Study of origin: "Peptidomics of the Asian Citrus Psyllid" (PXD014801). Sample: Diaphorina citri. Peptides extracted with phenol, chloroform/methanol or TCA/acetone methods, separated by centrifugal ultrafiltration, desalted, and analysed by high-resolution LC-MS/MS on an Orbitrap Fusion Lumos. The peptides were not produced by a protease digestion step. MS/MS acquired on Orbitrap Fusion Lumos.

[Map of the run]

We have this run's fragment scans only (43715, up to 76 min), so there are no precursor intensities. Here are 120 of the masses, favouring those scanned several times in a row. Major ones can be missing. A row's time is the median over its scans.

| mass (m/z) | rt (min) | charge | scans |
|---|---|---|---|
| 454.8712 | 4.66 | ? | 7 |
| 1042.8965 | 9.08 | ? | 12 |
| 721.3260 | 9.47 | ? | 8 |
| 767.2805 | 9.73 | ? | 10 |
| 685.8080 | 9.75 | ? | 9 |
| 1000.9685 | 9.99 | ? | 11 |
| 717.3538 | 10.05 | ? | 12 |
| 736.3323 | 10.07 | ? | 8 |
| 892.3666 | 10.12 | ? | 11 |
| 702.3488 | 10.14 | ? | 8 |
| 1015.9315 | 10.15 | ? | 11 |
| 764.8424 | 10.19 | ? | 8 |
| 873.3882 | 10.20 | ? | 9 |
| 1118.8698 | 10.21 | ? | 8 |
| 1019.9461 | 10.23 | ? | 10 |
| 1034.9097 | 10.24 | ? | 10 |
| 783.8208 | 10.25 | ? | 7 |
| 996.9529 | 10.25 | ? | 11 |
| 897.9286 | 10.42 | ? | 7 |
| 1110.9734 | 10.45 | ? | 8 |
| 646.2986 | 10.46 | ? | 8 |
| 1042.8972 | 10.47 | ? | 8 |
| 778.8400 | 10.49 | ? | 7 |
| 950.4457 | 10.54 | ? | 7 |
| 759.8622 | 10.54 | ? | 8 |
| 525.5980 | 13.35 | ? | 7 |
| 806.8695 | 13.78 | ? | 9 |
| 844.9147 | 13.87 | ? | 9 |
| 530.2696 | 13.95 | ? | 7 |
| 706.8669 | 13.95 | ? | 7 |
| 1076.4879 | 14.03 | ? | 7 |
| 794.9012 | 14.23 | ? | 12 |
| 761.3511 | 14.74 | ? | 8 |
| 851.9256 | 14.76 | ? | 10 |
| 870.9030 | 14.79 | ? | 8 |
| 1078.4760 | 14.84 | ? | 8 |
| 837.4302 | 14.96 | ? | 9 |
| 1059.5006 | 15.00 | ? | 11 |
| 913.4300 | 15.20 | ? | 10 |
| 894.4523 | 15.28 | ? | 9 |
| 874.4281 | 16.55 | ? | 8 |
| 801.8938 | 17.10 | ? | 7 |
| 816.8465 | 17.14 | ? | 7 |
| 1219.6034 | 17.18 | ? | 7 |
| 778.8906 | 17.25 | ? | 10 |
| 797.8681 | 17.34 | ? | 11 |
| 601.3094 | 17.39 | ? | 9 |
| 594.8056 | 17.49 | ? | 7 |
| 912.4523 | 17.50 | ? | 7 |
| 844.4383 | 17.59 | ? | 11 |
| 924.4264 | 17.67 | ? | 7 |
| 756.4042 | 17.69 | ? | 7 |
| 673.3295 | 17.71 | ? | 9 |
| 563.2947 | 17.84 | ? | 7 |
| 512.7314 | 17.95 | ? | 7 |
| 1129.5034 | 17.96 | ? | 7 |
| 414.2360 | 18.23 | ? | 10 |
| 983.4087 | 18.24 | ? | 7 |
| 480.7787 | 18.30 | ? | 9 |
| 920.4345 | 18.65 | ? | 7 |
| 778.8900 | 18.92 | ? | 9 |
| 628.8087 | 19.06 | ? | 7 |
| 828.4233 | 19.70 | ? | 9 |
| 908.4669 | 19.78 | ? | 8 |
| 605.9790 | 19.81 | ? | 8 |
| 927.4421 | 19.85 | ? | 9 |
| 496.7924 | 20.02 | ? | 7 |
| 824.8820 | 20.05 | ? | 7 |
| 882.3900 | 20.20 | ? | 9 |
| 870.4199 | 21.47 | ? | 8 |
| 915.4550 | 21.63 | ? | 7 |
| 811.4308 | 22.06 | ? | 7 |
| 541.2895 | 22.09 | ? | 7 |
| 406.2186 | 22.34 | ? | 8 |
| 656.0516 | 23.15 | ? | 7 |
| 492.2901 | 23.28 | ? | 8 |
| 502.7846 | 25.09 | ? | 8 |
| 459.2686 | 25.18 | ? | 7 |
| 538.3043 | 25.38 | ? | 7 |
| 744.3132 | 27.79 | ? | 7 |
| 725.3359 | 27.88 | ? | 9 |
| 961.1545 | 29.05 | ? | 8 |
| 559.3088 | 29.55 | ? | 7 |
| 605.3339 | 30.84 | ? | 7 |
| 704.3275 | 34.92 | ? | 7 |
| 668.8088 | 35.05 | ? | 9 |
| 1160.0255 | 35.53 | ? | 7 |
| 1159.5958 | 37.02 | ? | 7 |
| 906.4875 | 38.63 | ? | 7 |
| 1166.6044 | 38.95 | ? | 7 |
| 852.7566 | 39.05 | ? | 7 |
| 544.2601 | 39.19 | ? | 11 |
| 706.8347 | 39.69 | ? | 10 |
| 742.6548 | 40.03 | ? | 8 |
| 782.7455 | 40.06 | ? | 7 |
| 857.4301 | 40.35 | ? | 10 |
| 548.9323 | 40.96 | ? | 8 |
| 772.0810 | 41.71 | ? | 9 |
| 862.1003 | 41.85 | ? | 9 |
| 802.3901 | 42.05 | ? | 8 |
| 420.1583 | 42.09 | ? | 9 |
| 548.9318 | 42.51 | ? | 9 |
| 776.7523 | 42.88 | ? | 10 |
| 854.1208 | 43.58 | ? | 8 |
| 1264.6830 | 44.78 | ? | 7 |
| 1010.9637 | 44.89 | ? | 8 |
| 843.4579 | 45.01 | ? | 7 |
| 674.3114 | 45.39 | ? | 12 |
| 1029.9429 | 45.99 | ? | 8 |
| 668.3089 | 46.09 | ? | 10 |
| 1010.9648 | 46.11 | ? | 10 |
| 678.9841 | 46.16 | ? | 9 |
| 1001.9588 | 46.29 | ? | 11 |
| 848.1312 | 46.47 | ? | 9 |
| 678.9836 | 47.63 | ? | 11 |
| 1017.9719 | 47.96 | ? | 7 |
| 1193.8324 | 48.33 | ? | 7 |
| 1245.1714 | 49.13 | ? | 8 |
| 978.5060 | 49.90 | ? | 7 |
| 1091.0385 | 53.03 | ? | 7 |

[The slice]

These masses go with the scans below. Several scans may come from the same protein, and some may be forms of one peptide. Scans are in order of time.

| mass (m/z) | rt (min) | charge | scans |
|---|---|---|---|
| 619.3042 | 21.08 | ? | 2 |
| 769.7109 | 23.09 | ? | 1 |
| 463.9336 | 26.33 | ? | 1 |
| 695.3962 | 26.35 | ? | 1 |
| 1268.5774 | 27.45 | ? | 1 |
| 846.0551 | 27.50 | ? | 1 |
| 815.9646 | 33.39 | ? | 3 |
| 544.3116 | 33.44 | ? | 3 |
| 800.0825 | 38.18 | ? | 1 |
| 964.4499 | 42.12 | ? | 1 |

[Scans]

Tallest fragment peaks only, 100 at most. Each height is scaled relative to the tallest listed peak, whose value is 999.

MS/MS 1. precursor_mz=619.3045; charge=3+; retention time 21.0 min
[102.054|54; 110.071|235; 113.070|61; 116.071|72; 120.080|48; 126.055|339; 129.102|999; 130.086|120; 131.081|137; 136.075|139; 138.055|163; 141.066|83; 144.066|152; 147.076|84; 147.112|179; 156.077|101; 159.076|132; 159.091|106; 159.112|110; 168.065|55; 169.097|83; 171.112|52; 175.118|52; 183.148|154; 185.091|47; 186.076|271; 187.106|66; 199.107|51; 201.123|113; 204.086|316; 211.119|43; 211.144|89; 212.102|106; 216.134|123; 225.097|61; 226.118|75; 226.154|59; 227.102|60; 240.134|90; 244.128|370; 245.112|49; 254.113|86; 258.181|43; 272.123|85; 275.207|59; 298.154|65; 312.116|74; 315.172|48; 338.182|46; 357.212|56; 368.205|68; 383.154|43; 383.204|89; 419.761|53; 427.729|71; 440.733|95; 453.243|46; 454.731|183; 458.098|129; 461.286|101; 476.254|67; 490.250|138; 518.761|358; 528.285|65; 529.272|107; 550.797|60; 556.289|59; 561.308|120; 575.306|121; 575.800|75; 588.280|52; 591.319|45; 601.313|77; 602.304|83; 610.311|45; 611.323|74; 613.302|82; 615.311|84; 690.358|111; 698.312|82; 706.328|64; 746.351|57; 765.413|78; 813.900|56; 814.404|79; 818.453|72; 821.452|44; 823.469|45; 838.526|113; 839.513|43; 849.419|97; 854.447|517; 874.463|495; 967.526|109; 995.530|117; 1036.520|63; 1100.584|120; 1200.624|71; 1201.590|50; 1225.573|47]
Interpretation: GTASKWDYEKNDWKK (high, 99%)
From: Cytochrome c oxidase subunit 4 (LOC103509664, A0A1S3D1T5)
Identified fragments:
- y1 +K, 147.112
- y2 +K, 275.207
- y3 +W, 461.286
- y5 +ND, 690.358
- y6 +K, 818.453
- y9 +DYE, 1225.573
- y9^2, 613.302
- y10^2 +W, 706.328
- y12^2 +SK, 813.900
- y13^2 +A, 849.419
- b2 +GT, 159.076
- b7, 746.351
- b12^2, 698.312
- y1-H2O, 129.102
- y1-NH3, 130.086
- y2-NH3, 258.181
- b2-H2O, 141.066
- b3-H2O, 212.102
- a2, 131.081
- immonium E, 102.054
- immonium Y, 136.075
- immonium W, 159.091
- y12^2 M+1, 814.404

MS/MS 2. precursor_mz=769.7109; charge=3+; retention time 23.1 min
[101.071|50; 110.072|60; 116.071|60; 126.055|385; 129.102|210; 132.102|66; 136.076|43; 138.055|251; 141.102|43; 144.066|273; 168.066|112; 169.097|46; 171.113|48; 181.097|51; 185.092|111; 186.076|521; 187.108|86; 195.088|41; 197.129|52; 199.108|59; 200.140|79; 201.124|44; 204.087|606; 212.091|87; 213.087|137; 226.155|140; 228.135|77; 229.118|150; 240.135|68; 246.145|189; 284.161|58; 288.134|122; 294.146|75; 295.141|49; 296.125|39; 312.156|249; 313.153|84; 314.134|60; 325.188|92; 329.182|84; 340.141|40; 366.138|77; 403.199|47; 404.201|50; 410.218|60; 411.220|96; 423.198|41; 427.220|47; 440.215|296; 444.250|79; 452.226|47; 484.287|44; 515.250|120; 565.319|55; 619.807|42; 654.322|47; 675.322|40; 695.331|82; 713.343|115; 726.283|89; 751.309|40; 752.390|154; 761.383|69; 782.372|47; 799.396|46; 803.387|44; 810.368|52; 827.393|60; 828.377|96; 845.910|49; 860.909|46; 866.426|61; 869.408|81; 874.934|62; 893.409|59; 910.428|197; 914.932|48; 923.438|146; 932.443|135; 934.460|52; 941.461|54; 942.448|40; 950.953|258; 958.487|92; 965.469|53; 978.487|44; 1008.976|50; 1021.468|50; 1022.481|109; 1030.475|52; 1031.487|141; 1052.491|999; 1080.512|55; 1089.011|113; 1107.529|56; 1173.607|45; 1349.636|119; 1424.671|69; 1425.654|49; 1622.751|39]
Interpretation: DPVQPKSPEENQPKDSSPTNI (high, 99%)
From: OPA3-like protein CG13603 (LOC103516403, A0A1S3DEU5)
Identified fragments:
- y1 +I, 132.102
- y2 +N, 246.145
- y4 +PT, 444.250
- y9, 958.487
- y17^2, 934.460
- b2 +DP, 213.087
- b3 +V, 312.156
- b4 +Q, 440.215
- b7 +PKS, 752.390
- b9 +PE, 978.487
- b10 +E, 1107.529
- b12 +NQ, 1349.636
- b12^2, 675.322
- b17^2, 932.443
- b19^2 +PT, 1031.487
- y2-H2O, 228.135
- y2-NH3, 229.118
- y3-H2O, 329.182
- y4-NH3, 427.220
- y9-NH3, 941.461
- b3-H2O, 294.146
- b17-H2O^2, 923.438
- b19-H2O^2, 1022.481
- a2, 185.092
- a3, 284.161
- int PTN-H2O, 295.141
- int SPE-H2O, 296.125
- int PTN, 313.153
- int SPE, 314.134
- int PVQ, 325.188
- int PKDSS, 515.250
- immonium Q, 101.071

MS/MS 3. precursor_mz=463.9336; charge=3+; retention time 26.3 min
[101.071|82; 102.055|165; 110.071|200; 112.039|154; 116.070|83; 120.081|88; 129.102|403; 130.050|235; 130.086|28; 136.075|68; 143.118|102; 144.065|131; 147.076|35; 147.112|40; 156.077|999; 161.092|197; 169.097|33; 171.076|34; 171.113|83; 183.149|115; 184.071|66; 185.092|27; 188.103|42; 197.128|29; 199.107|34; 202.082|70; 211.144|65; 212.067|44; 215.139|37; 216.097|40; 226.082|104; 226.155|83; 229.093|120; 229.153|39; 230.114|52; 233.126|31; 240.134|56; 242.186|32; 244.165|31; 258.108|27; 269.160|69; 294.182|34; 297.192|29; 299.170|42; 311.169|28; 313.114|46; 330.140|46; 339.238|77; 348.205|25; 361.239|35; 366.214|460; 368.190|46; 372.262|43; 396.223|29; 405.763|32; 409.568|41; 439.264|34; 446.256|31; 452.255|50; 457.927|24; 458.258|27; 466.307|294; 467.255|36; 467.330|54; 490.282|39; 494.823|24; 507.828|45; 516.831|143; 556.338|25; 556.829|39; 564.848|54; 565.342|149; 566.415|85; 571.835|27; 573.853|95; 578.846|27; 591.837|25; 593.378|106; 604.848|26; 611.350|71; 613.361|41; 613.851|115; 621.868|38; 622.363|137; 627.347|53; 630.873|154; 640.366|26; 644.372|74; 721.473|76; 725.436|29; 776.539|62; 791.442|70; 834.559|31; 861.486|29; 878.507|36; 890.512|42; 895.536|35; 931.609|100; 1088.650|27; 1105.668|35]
Interpretation: (ac)-SNNTPLKKVPIH (high, 99%)
From: dihydropyrimidinase (LOC103509550, A0A1S3D1S6)
Identified fragments:
- y1 +H, 156.077
- y2 +I, 269.160
- y3 +P, 366.214
- y5 +KV, 593.378
- y5^2, 297.192
- y6 +K, 721.473
- y6^2, 361.239
- y7 +L, 834.559
- y8 +P, 931.609
- y8^2, 466.307
- y9^2 +T, 516.831
- y10^2 +N, 573.853
- y11^2 +N, 630.873
- b1 +(ac)-S, 130.050
- y3-H2O, 348.205
- y9-H2O^2, 507.828
- y10-H2O^2, 564.848
- y10-NH3^2, 565.342
- y11-H2O^2, 621.868
- y11-NH3^2, 622.363
- b2-H2O, 226.082
- a1, 102.055
- a2, 216.097
- a3, 330.140
- precursor-H2O^3, 457.927
- precursor-NH3^3, 458.258
- int TP-CO, 171.113
- int PL-CO, 183.149
- int VP, 197.128
- int TP, 199.107
- int PL, 211.144
- int NN, 229.093
- int LK, 242.186
- int PLK, 339.238
- immonium H, 110.071

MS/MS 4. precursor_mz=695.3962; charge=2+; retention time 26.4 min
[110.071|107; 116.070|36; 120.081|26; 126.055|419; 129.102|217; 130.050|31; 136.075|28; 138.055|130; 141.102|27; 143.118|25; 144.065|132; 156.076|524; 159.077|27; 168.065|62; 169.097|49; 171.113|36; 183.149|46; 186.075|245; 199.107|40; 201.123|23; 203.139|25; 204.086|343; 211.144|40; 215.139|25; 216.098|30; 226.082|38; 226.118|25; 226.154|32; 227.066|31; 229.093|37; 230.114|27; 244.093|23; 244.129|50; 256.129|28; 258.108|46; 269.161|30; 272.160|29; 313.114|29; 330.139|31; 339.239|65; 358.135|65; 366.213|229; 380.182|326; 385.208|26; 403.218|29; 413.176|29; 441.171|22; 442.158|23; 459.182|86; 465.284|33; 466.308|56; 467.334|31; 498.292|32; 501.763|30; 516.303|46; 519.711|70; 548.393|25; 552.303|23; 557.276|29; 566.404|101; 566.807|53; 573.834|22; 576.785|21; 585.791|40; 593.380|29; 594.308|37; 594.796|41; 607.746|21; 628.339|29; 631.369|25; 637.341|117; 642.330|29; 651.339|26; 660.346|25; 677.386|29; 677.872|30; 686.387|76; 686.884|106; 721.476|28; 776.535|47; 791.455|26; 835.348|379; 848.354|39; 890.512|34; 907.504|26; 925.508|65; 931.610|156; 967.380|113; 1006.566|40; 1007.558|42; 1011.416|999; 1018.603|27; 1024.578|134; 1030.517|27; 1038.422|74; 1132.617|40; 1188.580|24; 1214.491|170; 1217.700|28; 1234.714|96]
Same neutral mass as scan 3, at another charge and at about the same time. Recurring here: that scan's b1, y1, y2, y3, y5, y6, y8 and y8^2.
Interpretation: (ac)-SNNTPLKKVPIH (high, 99%)
From: dihydropyrimidinase (LOC103509550, A0A1S3D1S6)
Identified fragments:
- y1 +H, 156.076
- y2 +I, 269.161
- y3 +P, 366.213
- y4 +V, 465.284
- y5 +K, 593.380
- y6 +K, 721.476
- y8 +PL, 931.610
- y8^2, 466.308
- b1 +(ac)-S, 130.050
- b2 +N, 244.093
- b3 +N, 358.135
- b4 +T, 459.182
- b8, 925.508
- b9 +V, 1024.578
- b11 +PI, 1234.714
- b2-H2O, 226.082
- b2-NH3, 227.066
- b4-H2O, 441.171
- b4-NH3, 442.158
- b8-H2O, 907.504
- b9-H2O, 1006.566
- b9-NH3, 1007.558
- b11-NH3, 1217.700
- a2, 216.098
- a3, 330.139
- precursor-H2O^2, 686.387
- precursor-NH3^2, 686.884
- int PLK, 339.239
- int PLKK, 467.334
- int PLKKV, 566.404
- immonium H, 110.071

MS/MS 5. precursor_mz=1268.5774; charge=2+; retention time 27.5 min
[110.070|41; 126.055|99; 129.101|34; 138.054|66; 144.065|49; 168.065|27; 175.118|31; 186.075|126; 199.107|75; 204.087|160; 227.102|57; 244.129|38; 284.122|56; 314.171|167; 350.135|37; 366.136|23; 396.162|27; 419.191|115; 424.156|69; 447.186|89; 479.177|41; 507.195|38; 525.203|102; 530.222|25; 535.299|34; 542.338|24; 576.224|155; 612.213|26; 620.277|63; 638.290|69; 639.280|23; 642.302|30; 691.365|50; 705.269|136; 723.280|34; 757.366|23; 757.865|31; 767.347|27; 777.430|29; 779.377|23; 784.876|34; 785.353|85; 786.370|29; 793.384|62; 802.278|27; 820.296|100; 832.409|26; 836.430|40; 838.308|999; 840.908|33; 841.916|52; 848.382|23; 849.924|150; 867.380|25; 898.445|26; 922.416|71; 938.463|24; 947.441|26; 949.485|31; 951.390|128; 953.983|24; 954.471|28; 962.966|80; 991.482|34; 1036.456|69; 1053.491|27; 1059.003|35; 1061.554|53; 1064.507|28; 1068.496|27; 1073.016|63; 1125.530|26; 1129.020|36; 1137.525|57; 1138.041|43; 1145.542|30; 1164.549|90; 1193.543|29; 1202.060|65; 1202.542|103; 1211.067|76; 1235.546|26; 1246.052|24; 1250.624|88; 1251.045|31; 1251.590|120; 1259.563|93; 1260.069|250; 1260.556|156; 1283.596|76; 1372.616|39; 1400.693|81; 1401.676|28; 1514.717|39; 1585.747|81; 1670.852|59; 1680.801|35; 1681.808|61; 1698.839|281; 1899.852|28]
Interpretation: DGNHTLFHNKHVNALPEGYEED (high, 99%)
From: Cytochrome c oxidase subunit 6A1, mitochondrial-like isoform X1 (LOC103509941, A0A1S4ECA7)
Identified fragments:
- y5, 612.213
- y7 +PE, 838.308
- y8 +L, 951.390
- y11 +VNA, 1235.546
- y12 +H, 1372.616
- y19^2, 1125.530
- y21^2 +GN, 1211.067
- b4, 424.156
- b5 +T, 525.203
- b6 +L, 638.290
- b7 +F, 785.353
- b8 +H, 922.416
- b9 +N, 1036.456
- b10 +K, 1164.549
- b12 +HV, 1400.693
- b13 +N, 1514.717
- b13^2, 757.865
- b14 +A, 1585.747
- b14^2, 793.384
- b15 +L, 1698.839
- b15^2, 849.924
- b16^2 +P, 898.445
- b17^2 +E, 962.966
- b18^2 +G, 991.482
- b19^2 +Y, 1073.016
- b20^2 +E, 1137.525
- b21^2 +E, 1202.060
- y7-H2O, 820.296
- y21-NH3^2, 1202.542
- b5-H2O, 507.195
- b6-H2O, 620.277
- b7-H2O, 767.347
- b11-H2O, 1283.596
- b11-H2O^2, 642.302
- b14-NH3^2, 784.876
- b15-NH3, 1681.808
- b15-H2O^2, 840.908
- b17-NH3^2, 954.471
- b19-NH3^2, 1064.507
- b20-NH3^2, 1129.020
- b21-NH3^2, 1193.543
- a4, 396.162
- a7, 757.366
- a15, 1670.852
- precursor-H2O^2, 1259.563
- precursor-NH3^2, 1260.069
- int PE-CO, 199.107
- int PE, 227.102
- int PEG, 284.122
- int EGY, 350.135
- int PEGY, 447.186
- int EGYE, 479.177
- int PEGYEE, 705.269
- immonium H, 110.070

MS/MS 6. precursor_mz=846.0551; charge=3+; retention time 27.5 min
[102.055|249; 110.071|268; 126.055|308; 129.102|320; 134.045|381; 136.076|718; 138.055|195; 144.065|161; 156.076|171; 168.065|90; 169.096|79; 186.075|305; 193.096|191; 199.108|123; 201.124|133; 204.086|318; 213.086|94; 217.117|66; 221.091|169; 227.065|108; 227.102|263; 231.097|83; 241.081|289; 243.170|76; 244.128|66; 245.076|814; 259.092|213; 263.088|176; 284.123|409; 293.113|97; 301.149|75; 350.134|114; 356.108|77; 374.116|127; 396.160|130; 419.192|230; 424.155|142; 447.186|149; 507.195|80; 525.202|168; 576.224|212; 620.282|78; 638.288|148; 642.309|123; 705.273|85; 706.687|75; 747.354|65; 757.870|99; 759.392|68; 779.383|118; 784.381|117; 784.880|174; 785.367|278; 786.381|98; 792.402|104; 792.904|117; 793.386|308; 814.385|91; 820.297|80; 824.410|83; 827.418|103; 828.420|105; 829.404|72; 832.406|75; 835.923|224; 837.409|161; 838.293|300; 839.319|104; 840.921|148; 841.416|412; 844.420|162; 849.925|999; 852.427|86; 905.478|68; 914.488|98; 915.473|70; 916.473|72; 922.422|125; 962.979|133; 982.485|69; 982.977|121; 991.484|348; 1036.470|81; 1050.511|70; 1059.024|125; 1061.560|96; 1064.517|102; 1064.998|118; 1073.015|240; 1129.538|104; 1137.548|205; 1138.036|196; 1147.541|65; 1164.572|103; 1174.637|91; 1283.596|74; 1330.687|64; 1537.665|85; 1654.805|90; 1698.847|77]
The same neutral mass as scan 5, in a different charge state and at about the same time. Recurring here: scan 5's b13^2, b14^2, b15, b15^2, b17^2, b18^2, b19^2 and b20^2.
Interpretation: DGNHTLFHNKHVNALPEGYEED (high, 99%)
From: Cytochrome c oxidase subunit 6A1, mitochondrial-like isoform X1 (LOC103509941, A0A1S4ECA7)
Identified fragments:
- y1 +D, 134.045
- y2 +E, 263.088
- b4, 424.155
- b5 +T, 525.202
- b6 +L, 638.288
- b7 +F, 785.367
- b8 +H, 922.422
- b9 +N, 1036.470
- b10 +K, 1164.572
- b13^2 +HVN, 757.870
- b14^2 +A, 793.386
- b15 +L, 1698.847
- b15^2, 849.925
- b17^2 +PE, 962.979
- b18^2 +G, 991.484
- b19^2 +Y, 1073.015
- b20^2 +E, 1137.548
- y2-H2O, 245.076
- y3-H2O, 374.116
- y7-H2O, 820.297
- b5-H2O, 507.195
- b6-H2O, 620.282
- b10-NH3, 1147.541
- b11-H2O, 1283.596
- b11-H2O^2, 642.309
- b14-H2O^2, 784.381
- b14-NH3^2, 784.880
- b15-H2O^2, 840.921
- b15-NH3^2, 841.416
- b18-H2O^2, 982.485
- b18-NH3^2, 982.977
- b19-NH3^2, 1064.517
- a4, 396.160
- int GY-CO, 193.096
- int PE-CO, 199.108
- int GY, 221.091
- int PE, 227.102
- int EE-CO, 231.097
- int EE-H2O, 241.081
- int EE, 259.092
- int PEG, 284.123
- int YE, 293.113
- int EGY, 350.134
- int PEGY, 447.186
- int PEGYEE, 705.273
- immonium E, 102.055
- immonium H, 110.071
- immonium Y, 136.076

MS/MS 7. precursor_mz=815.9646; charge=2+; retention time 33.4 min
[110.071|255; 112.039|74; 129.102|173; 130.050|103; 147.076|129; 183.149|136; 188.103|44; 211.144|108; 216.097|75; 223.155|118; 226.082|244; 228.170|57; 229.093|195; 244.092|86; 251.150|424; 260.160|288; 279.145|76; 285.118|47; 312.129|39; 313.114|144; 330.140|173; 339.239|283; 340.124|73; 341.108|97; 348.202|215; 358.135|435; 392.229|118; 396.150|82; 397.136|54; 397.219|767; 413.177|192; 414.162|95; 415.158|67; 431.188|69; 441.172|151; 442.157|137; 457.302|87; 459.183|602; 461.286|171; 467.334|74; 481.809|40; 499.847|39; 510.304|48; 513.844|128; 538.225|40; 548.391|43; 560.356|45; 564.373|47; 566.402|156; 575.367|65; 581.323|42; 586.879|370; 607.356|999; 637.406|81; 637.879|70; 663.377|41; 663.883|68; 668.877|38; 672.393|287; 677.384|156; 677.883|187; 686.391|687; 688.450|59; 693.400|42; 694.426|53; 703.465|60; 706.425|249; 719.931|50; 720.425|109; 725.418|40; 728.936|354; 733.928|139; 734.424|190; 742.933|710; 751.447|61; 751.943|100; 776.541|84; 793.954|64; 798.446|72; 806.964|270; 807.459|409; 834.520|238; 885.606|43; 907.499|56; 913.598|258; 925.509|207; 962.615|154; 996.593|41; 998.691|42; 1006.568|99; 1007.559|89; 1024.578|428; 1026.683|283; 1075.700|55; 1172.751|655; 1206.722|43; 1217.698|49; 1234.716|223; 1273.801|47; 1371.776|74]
Compared with scan 3, this peptide measures about 241.14 Da heavier. Shared peaks include scan 3's b1. Moved by the same mass: scan 3's y1 to 397.219 (y3 here), y2 to 510.304 (y4 here), y3 to 607.356 (y5 here), y5 to 834.520 (y7 here), y6 to 962.615 (y8 here).
Interpretation: (ac)-SNNTPLKKVPIHLQ (high, 99%)
From: dihydropyrimidinase (LOC103509550, A0A1S3D1S6)
Identified fragments:
- y1 +Q, 147.076
- y2 +L, 260.160
- y3 +H, 397.219
- y4 +I, 510.304
- y5 +P, 607.356
- y6 +V, 706.425
- y7 +K, 834.520
- y8 +K, 962.615
- y8^2, 481.809
- y9 +L, 1075.700
- y10 +P, 1172.751
- y10^2, 586.879
- y11 +T, 1273.801
- y11^2, 637.406
- y12^2 +N, 694.426
- y13^2 +N, 751.447
- b1 +(ac)-S, 130.050
- b2 +N, 244.092
- b3 +N, 358.135
- b4 +T, 459.183
- b8, 925.509
- b9 +V, 1024.578
- b11 +PI, 1234.716
- b12 +H, 1371.776
- b12^2, 686.391
- b13^2 +L, 742.933
- b2-H2O, 226.082
- b3-H2O, 340.124
- b3-NH3, 341.108
- b4-H2O, 441.172
- b4-NH3, 442.157
- b5-H2O, 538.225
- b8-H2O, 907.499
- b9-H2O, 1006.568
- b9-NH3, 1007.559
- b11-NH3, 1217.698
- b12-H2O^2, 677.384
- b12-NH3^2, 677.883
- b13-H2O^2, 733.928
- b13-NH3^2, 734.424
- a2, 216.097
- a3, 330.140
- a4, 431.188
- a11, 1206.722
- precursor-H2O^2, 806.964
- precursor-NH3^2, 807.459
- int PL-CO, 183.149
- int PL, 211.144
- int IH-CO, 223.155
- int KV, 228.170
- int NN, 229.093
- int IH, 251.150
- int PLK, 339.239
- int PIH, 348.202
- int PIHL, 461.286
- int PLKK, 467.334
- int PLKKV, 566.402
- immonium H, 110.071
- y13^2 M+1, 751.943

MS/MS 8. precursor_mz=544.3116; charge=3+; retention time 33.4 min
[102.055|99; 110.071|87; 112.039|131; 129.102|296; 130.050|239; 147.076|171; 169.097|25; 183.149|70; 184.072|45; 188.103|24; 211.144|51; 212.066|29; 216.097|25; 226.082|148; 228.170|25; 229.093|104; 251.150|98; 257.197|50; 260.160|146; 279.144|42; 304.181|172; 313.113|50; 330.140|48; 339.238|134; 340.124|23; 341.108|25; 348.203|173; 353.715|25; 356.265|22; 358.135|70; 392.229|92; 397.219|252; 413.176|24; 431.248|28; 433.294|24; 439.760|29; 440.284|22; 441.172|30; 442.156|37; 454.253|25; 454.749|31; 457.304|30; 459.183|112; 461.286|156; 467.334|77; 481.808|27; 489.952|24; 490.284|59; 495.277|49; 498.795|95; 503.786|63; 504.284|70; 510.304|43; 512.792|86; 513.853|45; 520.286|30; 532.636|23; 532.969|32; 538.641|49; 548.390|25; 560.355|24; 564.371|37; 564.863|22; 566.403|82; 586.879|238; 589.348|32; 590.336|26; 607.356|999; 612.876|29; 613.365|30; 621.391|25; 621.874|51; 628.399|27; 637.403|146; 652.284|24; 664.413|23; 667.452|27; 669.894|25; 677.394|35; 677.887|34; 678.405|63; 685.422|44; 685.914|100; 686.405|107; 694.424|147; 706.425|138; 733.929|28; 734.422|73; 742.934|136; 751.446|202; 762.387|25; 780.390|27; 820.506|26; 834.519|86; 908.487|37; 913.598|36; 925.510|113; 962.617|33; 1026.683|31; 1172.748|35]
The same neutral mass as scan 7, at another charge and at about the same time. The peaks in common include that scan's y7, y8, y8^2, y10, y10^2, y11^2, y12^2 and y13^2.
Interpretation: (ac)-SNNTPLKKVPIHLQ (high, 99%)
From: dihydropyrimidinase (LOC103509550, A0A1S3D1S6)
Identified fragments:
- y1 +Q, 147.076
- y2 +L, 260.160
- y3 +H, 397.219
- y4 +I, 510.304
- y5 +P, 607.356
- y5^2, 304.181
- y6 +V, 706.425
- y6^2, 353.715
- y7 +K, 834.519
- y8 +K, 962.617
- y8^2, 481.808
- y10 +PL, 1172.748
- y10^2, 586.879
- y11^2 +T, 637.403
- y12^2 +N, 694.424
- y13^2 +N, 751.446
- b1 +(ac)-S, 130.050
- b3 +NN, 358.135
- b4 +T, 459.183
- b8, 925.510
- b9^2 +V, 512.792
- b13^2, 742.934
- y11-H2O^2, 628.399
- y12-H2O^2, 685.422
- y12-NH3^2, 685.914
- b2-H2O, 226.082
- b3-H2O, 340.124
- b3-NH3, 341.108
- b4-H2O, 441.172
- b4-NH3, 442.156
- b7-NH3, 780.390
- b8-NH3, 908.487
- b8-H2O^2, 454.253
- b8-NH3^2, 454.749
- b9-H2O^2, 503.786
- b9-NH3^2, 504.284
- b13-H2O^2, 733.929
- b13-NH3^2, 734.422
- a1, 102.055
- a2, 216.097
- a3, 330.140
- precursor-NH3^3, 538.641
- int PL-CO, 183.149
- int PL, 211.144
- int KV, 228.170
- int NN, 229.093
- int IH, 251.150
- int KK, 257.197
- int PLK, 339.238
- int PIH, 348.203
- int KKV, 356.265
- int TPLK, 440.284
- int PIHL, 461.286
- int PLKK, 467.334
- int PLKKV, 566.403
- immonium H, 110.071

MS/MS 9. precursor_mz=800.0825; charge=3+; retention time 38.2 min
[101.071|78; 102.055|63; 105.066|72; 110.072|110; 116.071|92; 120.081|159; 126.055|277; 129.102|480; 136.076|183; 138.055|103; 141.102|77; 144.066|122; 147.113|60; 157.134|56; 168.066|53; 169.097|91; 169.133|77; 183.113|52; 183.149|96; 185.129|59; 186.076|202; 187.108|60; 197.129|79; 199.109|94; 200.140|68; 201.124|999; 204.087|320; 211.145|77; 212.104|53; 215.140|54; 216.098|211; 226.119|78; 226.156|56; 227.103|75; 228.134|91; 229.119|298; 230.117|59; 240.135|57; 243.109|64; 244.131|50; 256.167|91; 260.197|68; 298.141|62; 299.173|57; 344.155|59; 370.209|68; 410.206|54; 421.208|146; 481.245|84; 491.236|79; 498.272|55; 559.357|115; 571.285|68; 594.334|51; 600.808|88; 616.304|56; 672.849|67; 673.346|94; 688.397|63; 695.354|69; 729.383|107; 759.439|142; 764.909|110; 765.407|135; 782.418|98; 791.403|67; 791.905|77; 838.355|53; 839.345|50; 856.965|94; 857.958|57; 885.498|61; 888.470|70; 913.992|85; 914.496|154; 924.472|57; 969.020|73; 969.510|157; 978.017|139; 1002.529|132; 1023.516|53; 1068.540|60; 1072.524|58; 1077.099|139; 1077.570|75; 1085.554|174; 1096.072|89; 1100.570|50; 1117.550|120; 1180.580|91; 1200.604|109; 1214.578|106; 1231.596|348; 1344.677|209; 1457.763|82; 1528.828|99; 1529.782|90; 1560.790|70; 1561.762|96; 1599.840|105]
Interpretation: DISQQNLAALINDNEAEGNKIK (high, 99%)
From: Uncharacterized protein LOC103507496 (LOC103507496, A0A3Q0IPB3)
Identified fragments:
- y1 +K, 147.113
- y2 +I, 260.197
- y5 +GNK, 559.357
- y6 +E, 688.397
- y7 +A, 759.439
- y9 +NE, 1002.529
- y10 +D, 1117.550
- y11 +N, 1231.596
- y11^2, 616.304
- y12 +I, 1344.677
- y12^2, 672.849
- y13 +L, 1457.763
- y13^2, 729.383
- y14^2 +A, 764.909
- y15 +A, 1599.840
- y16^2 +L, 856.965
- y17^2 +N, 913.992
- y18^2 +Q, 978.017
- y20^2 +SQ, 1085.554
- b2 +DI, 229.119
- y1-H2O, 129.102
- y11-NH3, 1214.578
- y15-NH3^2, 791.905
- y18-H2O^2, 969.020
- y18-NH3^2, 969.510
- b3-H2O, 298.141
- a2, 201.124
- int LAA, 256.167
- int NLA, 299.173
- int SQQ, 344.155
- int NLAA, 370.209
- immonium Q, 101.071
- immonium E, 102.055
- y12^2 M+1, 673.346
- y14^2 M+1, 765.407
- y17^2 M+1, 914.496

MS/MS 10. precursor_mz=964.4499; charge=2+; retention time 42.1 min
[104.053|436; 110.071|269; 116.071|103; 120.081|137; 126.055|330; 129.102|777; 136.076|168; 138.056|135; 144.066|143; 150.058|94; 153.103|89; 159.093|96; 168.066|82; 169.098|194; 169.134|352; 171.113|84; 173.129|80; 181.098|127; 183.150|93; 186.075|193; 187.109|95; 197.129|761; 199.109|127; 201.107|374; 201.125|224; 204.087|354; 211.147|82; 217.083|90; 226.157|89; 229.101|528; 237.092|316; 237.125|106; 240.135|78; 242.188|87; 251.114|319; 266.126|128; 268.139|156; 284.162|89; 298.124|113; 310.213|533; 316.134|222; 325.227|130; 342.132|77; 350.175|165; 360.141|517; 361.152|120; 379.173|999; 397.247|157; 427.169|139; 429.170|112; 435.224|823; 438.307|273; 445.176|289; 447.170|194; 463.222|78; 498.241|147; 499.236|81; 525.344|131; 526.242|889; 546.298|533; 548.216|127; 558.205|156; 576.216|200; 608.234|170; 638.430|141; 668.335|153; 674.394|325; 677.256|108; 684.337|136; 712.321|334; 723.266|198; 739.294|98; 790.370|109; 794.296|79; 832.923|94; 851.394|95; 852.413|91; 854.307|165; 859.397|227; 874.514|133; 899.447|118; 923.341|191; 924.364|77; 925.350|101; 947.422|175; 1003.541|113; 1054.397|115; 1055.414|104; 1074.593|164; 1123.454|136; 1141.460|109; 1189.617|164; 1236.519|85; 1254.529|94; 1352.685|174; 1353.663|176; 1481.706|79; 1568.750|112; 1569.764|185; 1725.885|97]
Interpretation: MPMSEYDAESLKPVISM (high, 99%)
From: Uncharacterized protein LOC108253671 (LOC108253671, A0A1S4EN01)
Identified fragments:
- y1 +M, 150.058
- y2 +S, 237.092
- y3 +I, 350.175
- y5 +PV, 546.298
- y6 +K, 674.394
- y8 +SL, 874.514
- y9 +E, 1003.541
- y10 +A, 1074.593
- y11 +D, 1189.617
- y12 +Y, 1352.685
- y13 +E, 1481.706
- y14 +S, 1568.750
- b2 +MP, 229.101
- b3 +M, 360.141
- b4 +S, 447.170
- b5 +E, 576.216
- b7 +YD, 854.307
- b8 +A, 925.350
- b9 +E, 1054.397
- y12-NH3^2, 668.335
- b3-H2O, 342.132
- b4-H2O, 429.170
- b5-H2O, 558.205
- a2, 201.107
- int PMS-H2O, 298.124
- int PVI, 310.213
- int PMS, 316.134
- int KPV, 325.227
- int PVIS, 397.247
- int LKPV, 438.307
- int PMSE, 445.176
- int PMSEYD, 723.266
- immonium M, 104.053
- immonium Y, 136.076
- y14 M+1, 1569.764

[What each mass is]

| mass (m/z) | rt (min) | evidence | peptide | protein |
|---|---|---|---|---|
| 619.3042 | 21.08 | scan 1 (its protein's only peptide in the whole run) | GTASKWDYEKNDWKK | Cytochrome c oxidase subunit 4 (A0A1S3D1T5) (rests on one peptide) |
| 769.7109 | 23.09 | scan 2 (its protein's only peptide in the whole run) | DPVQPKSPEENQPKDSSPTNI | OPA3-like protein CG13603 (A0A1S3DEU5) (rests on one peptide) |
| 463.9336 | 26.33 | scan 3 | (ac)-SNNTPLKKVPIH | dihydropyrimidinase (A0A1S3D1S6) |
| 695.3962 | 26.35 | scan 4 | (ac)-SNNTPLKKVPIH | dihydropyrimidinase (A0A1S3D1S6) |
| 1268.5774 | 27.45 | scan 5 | DGNHTLFHNKHVNALPEGYEED | Cytochrome c oxidase subunit 6A1, mitochondrial-like isoform X1 (A0A1S4ECA7) |
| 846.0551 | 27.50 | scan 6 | DGNHTLFHNKHVNALPEGYEED | Cytochrome c oxidase subunit 6A1, mitochondrial-like isoform X1 (A0A1S4ECA7) |
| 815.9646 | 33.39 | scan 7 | (ac)-SNNTPLKKVPIHLQ | dihydropyrimidinase (A0A1S3D1S6) |
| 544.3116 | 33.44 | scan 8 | (ac)-SNNTPLKKVPIHLQ | dihydropyrimidinase (A0A1S3D1S6) |
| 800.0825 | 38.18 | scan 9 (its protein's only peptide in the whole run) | DISQQNLAALINDNEAEGNKIK | Uncharacterized protein LOC103507496 (A0A3Q0IPB3) (rests on one peptide) |
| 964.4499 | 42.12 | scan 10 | MPMSEYDAESLKPVISM | Uncharacterized protein LOC108253671 (A0A1S4EN01) |

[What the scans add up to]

- Scans 3, 4, 7 and 8: 2 peptides of dihydropyrimidinase (LOC103509550, A0A1S3D1S6). These scans cover residues 2-15 of its 597 residues.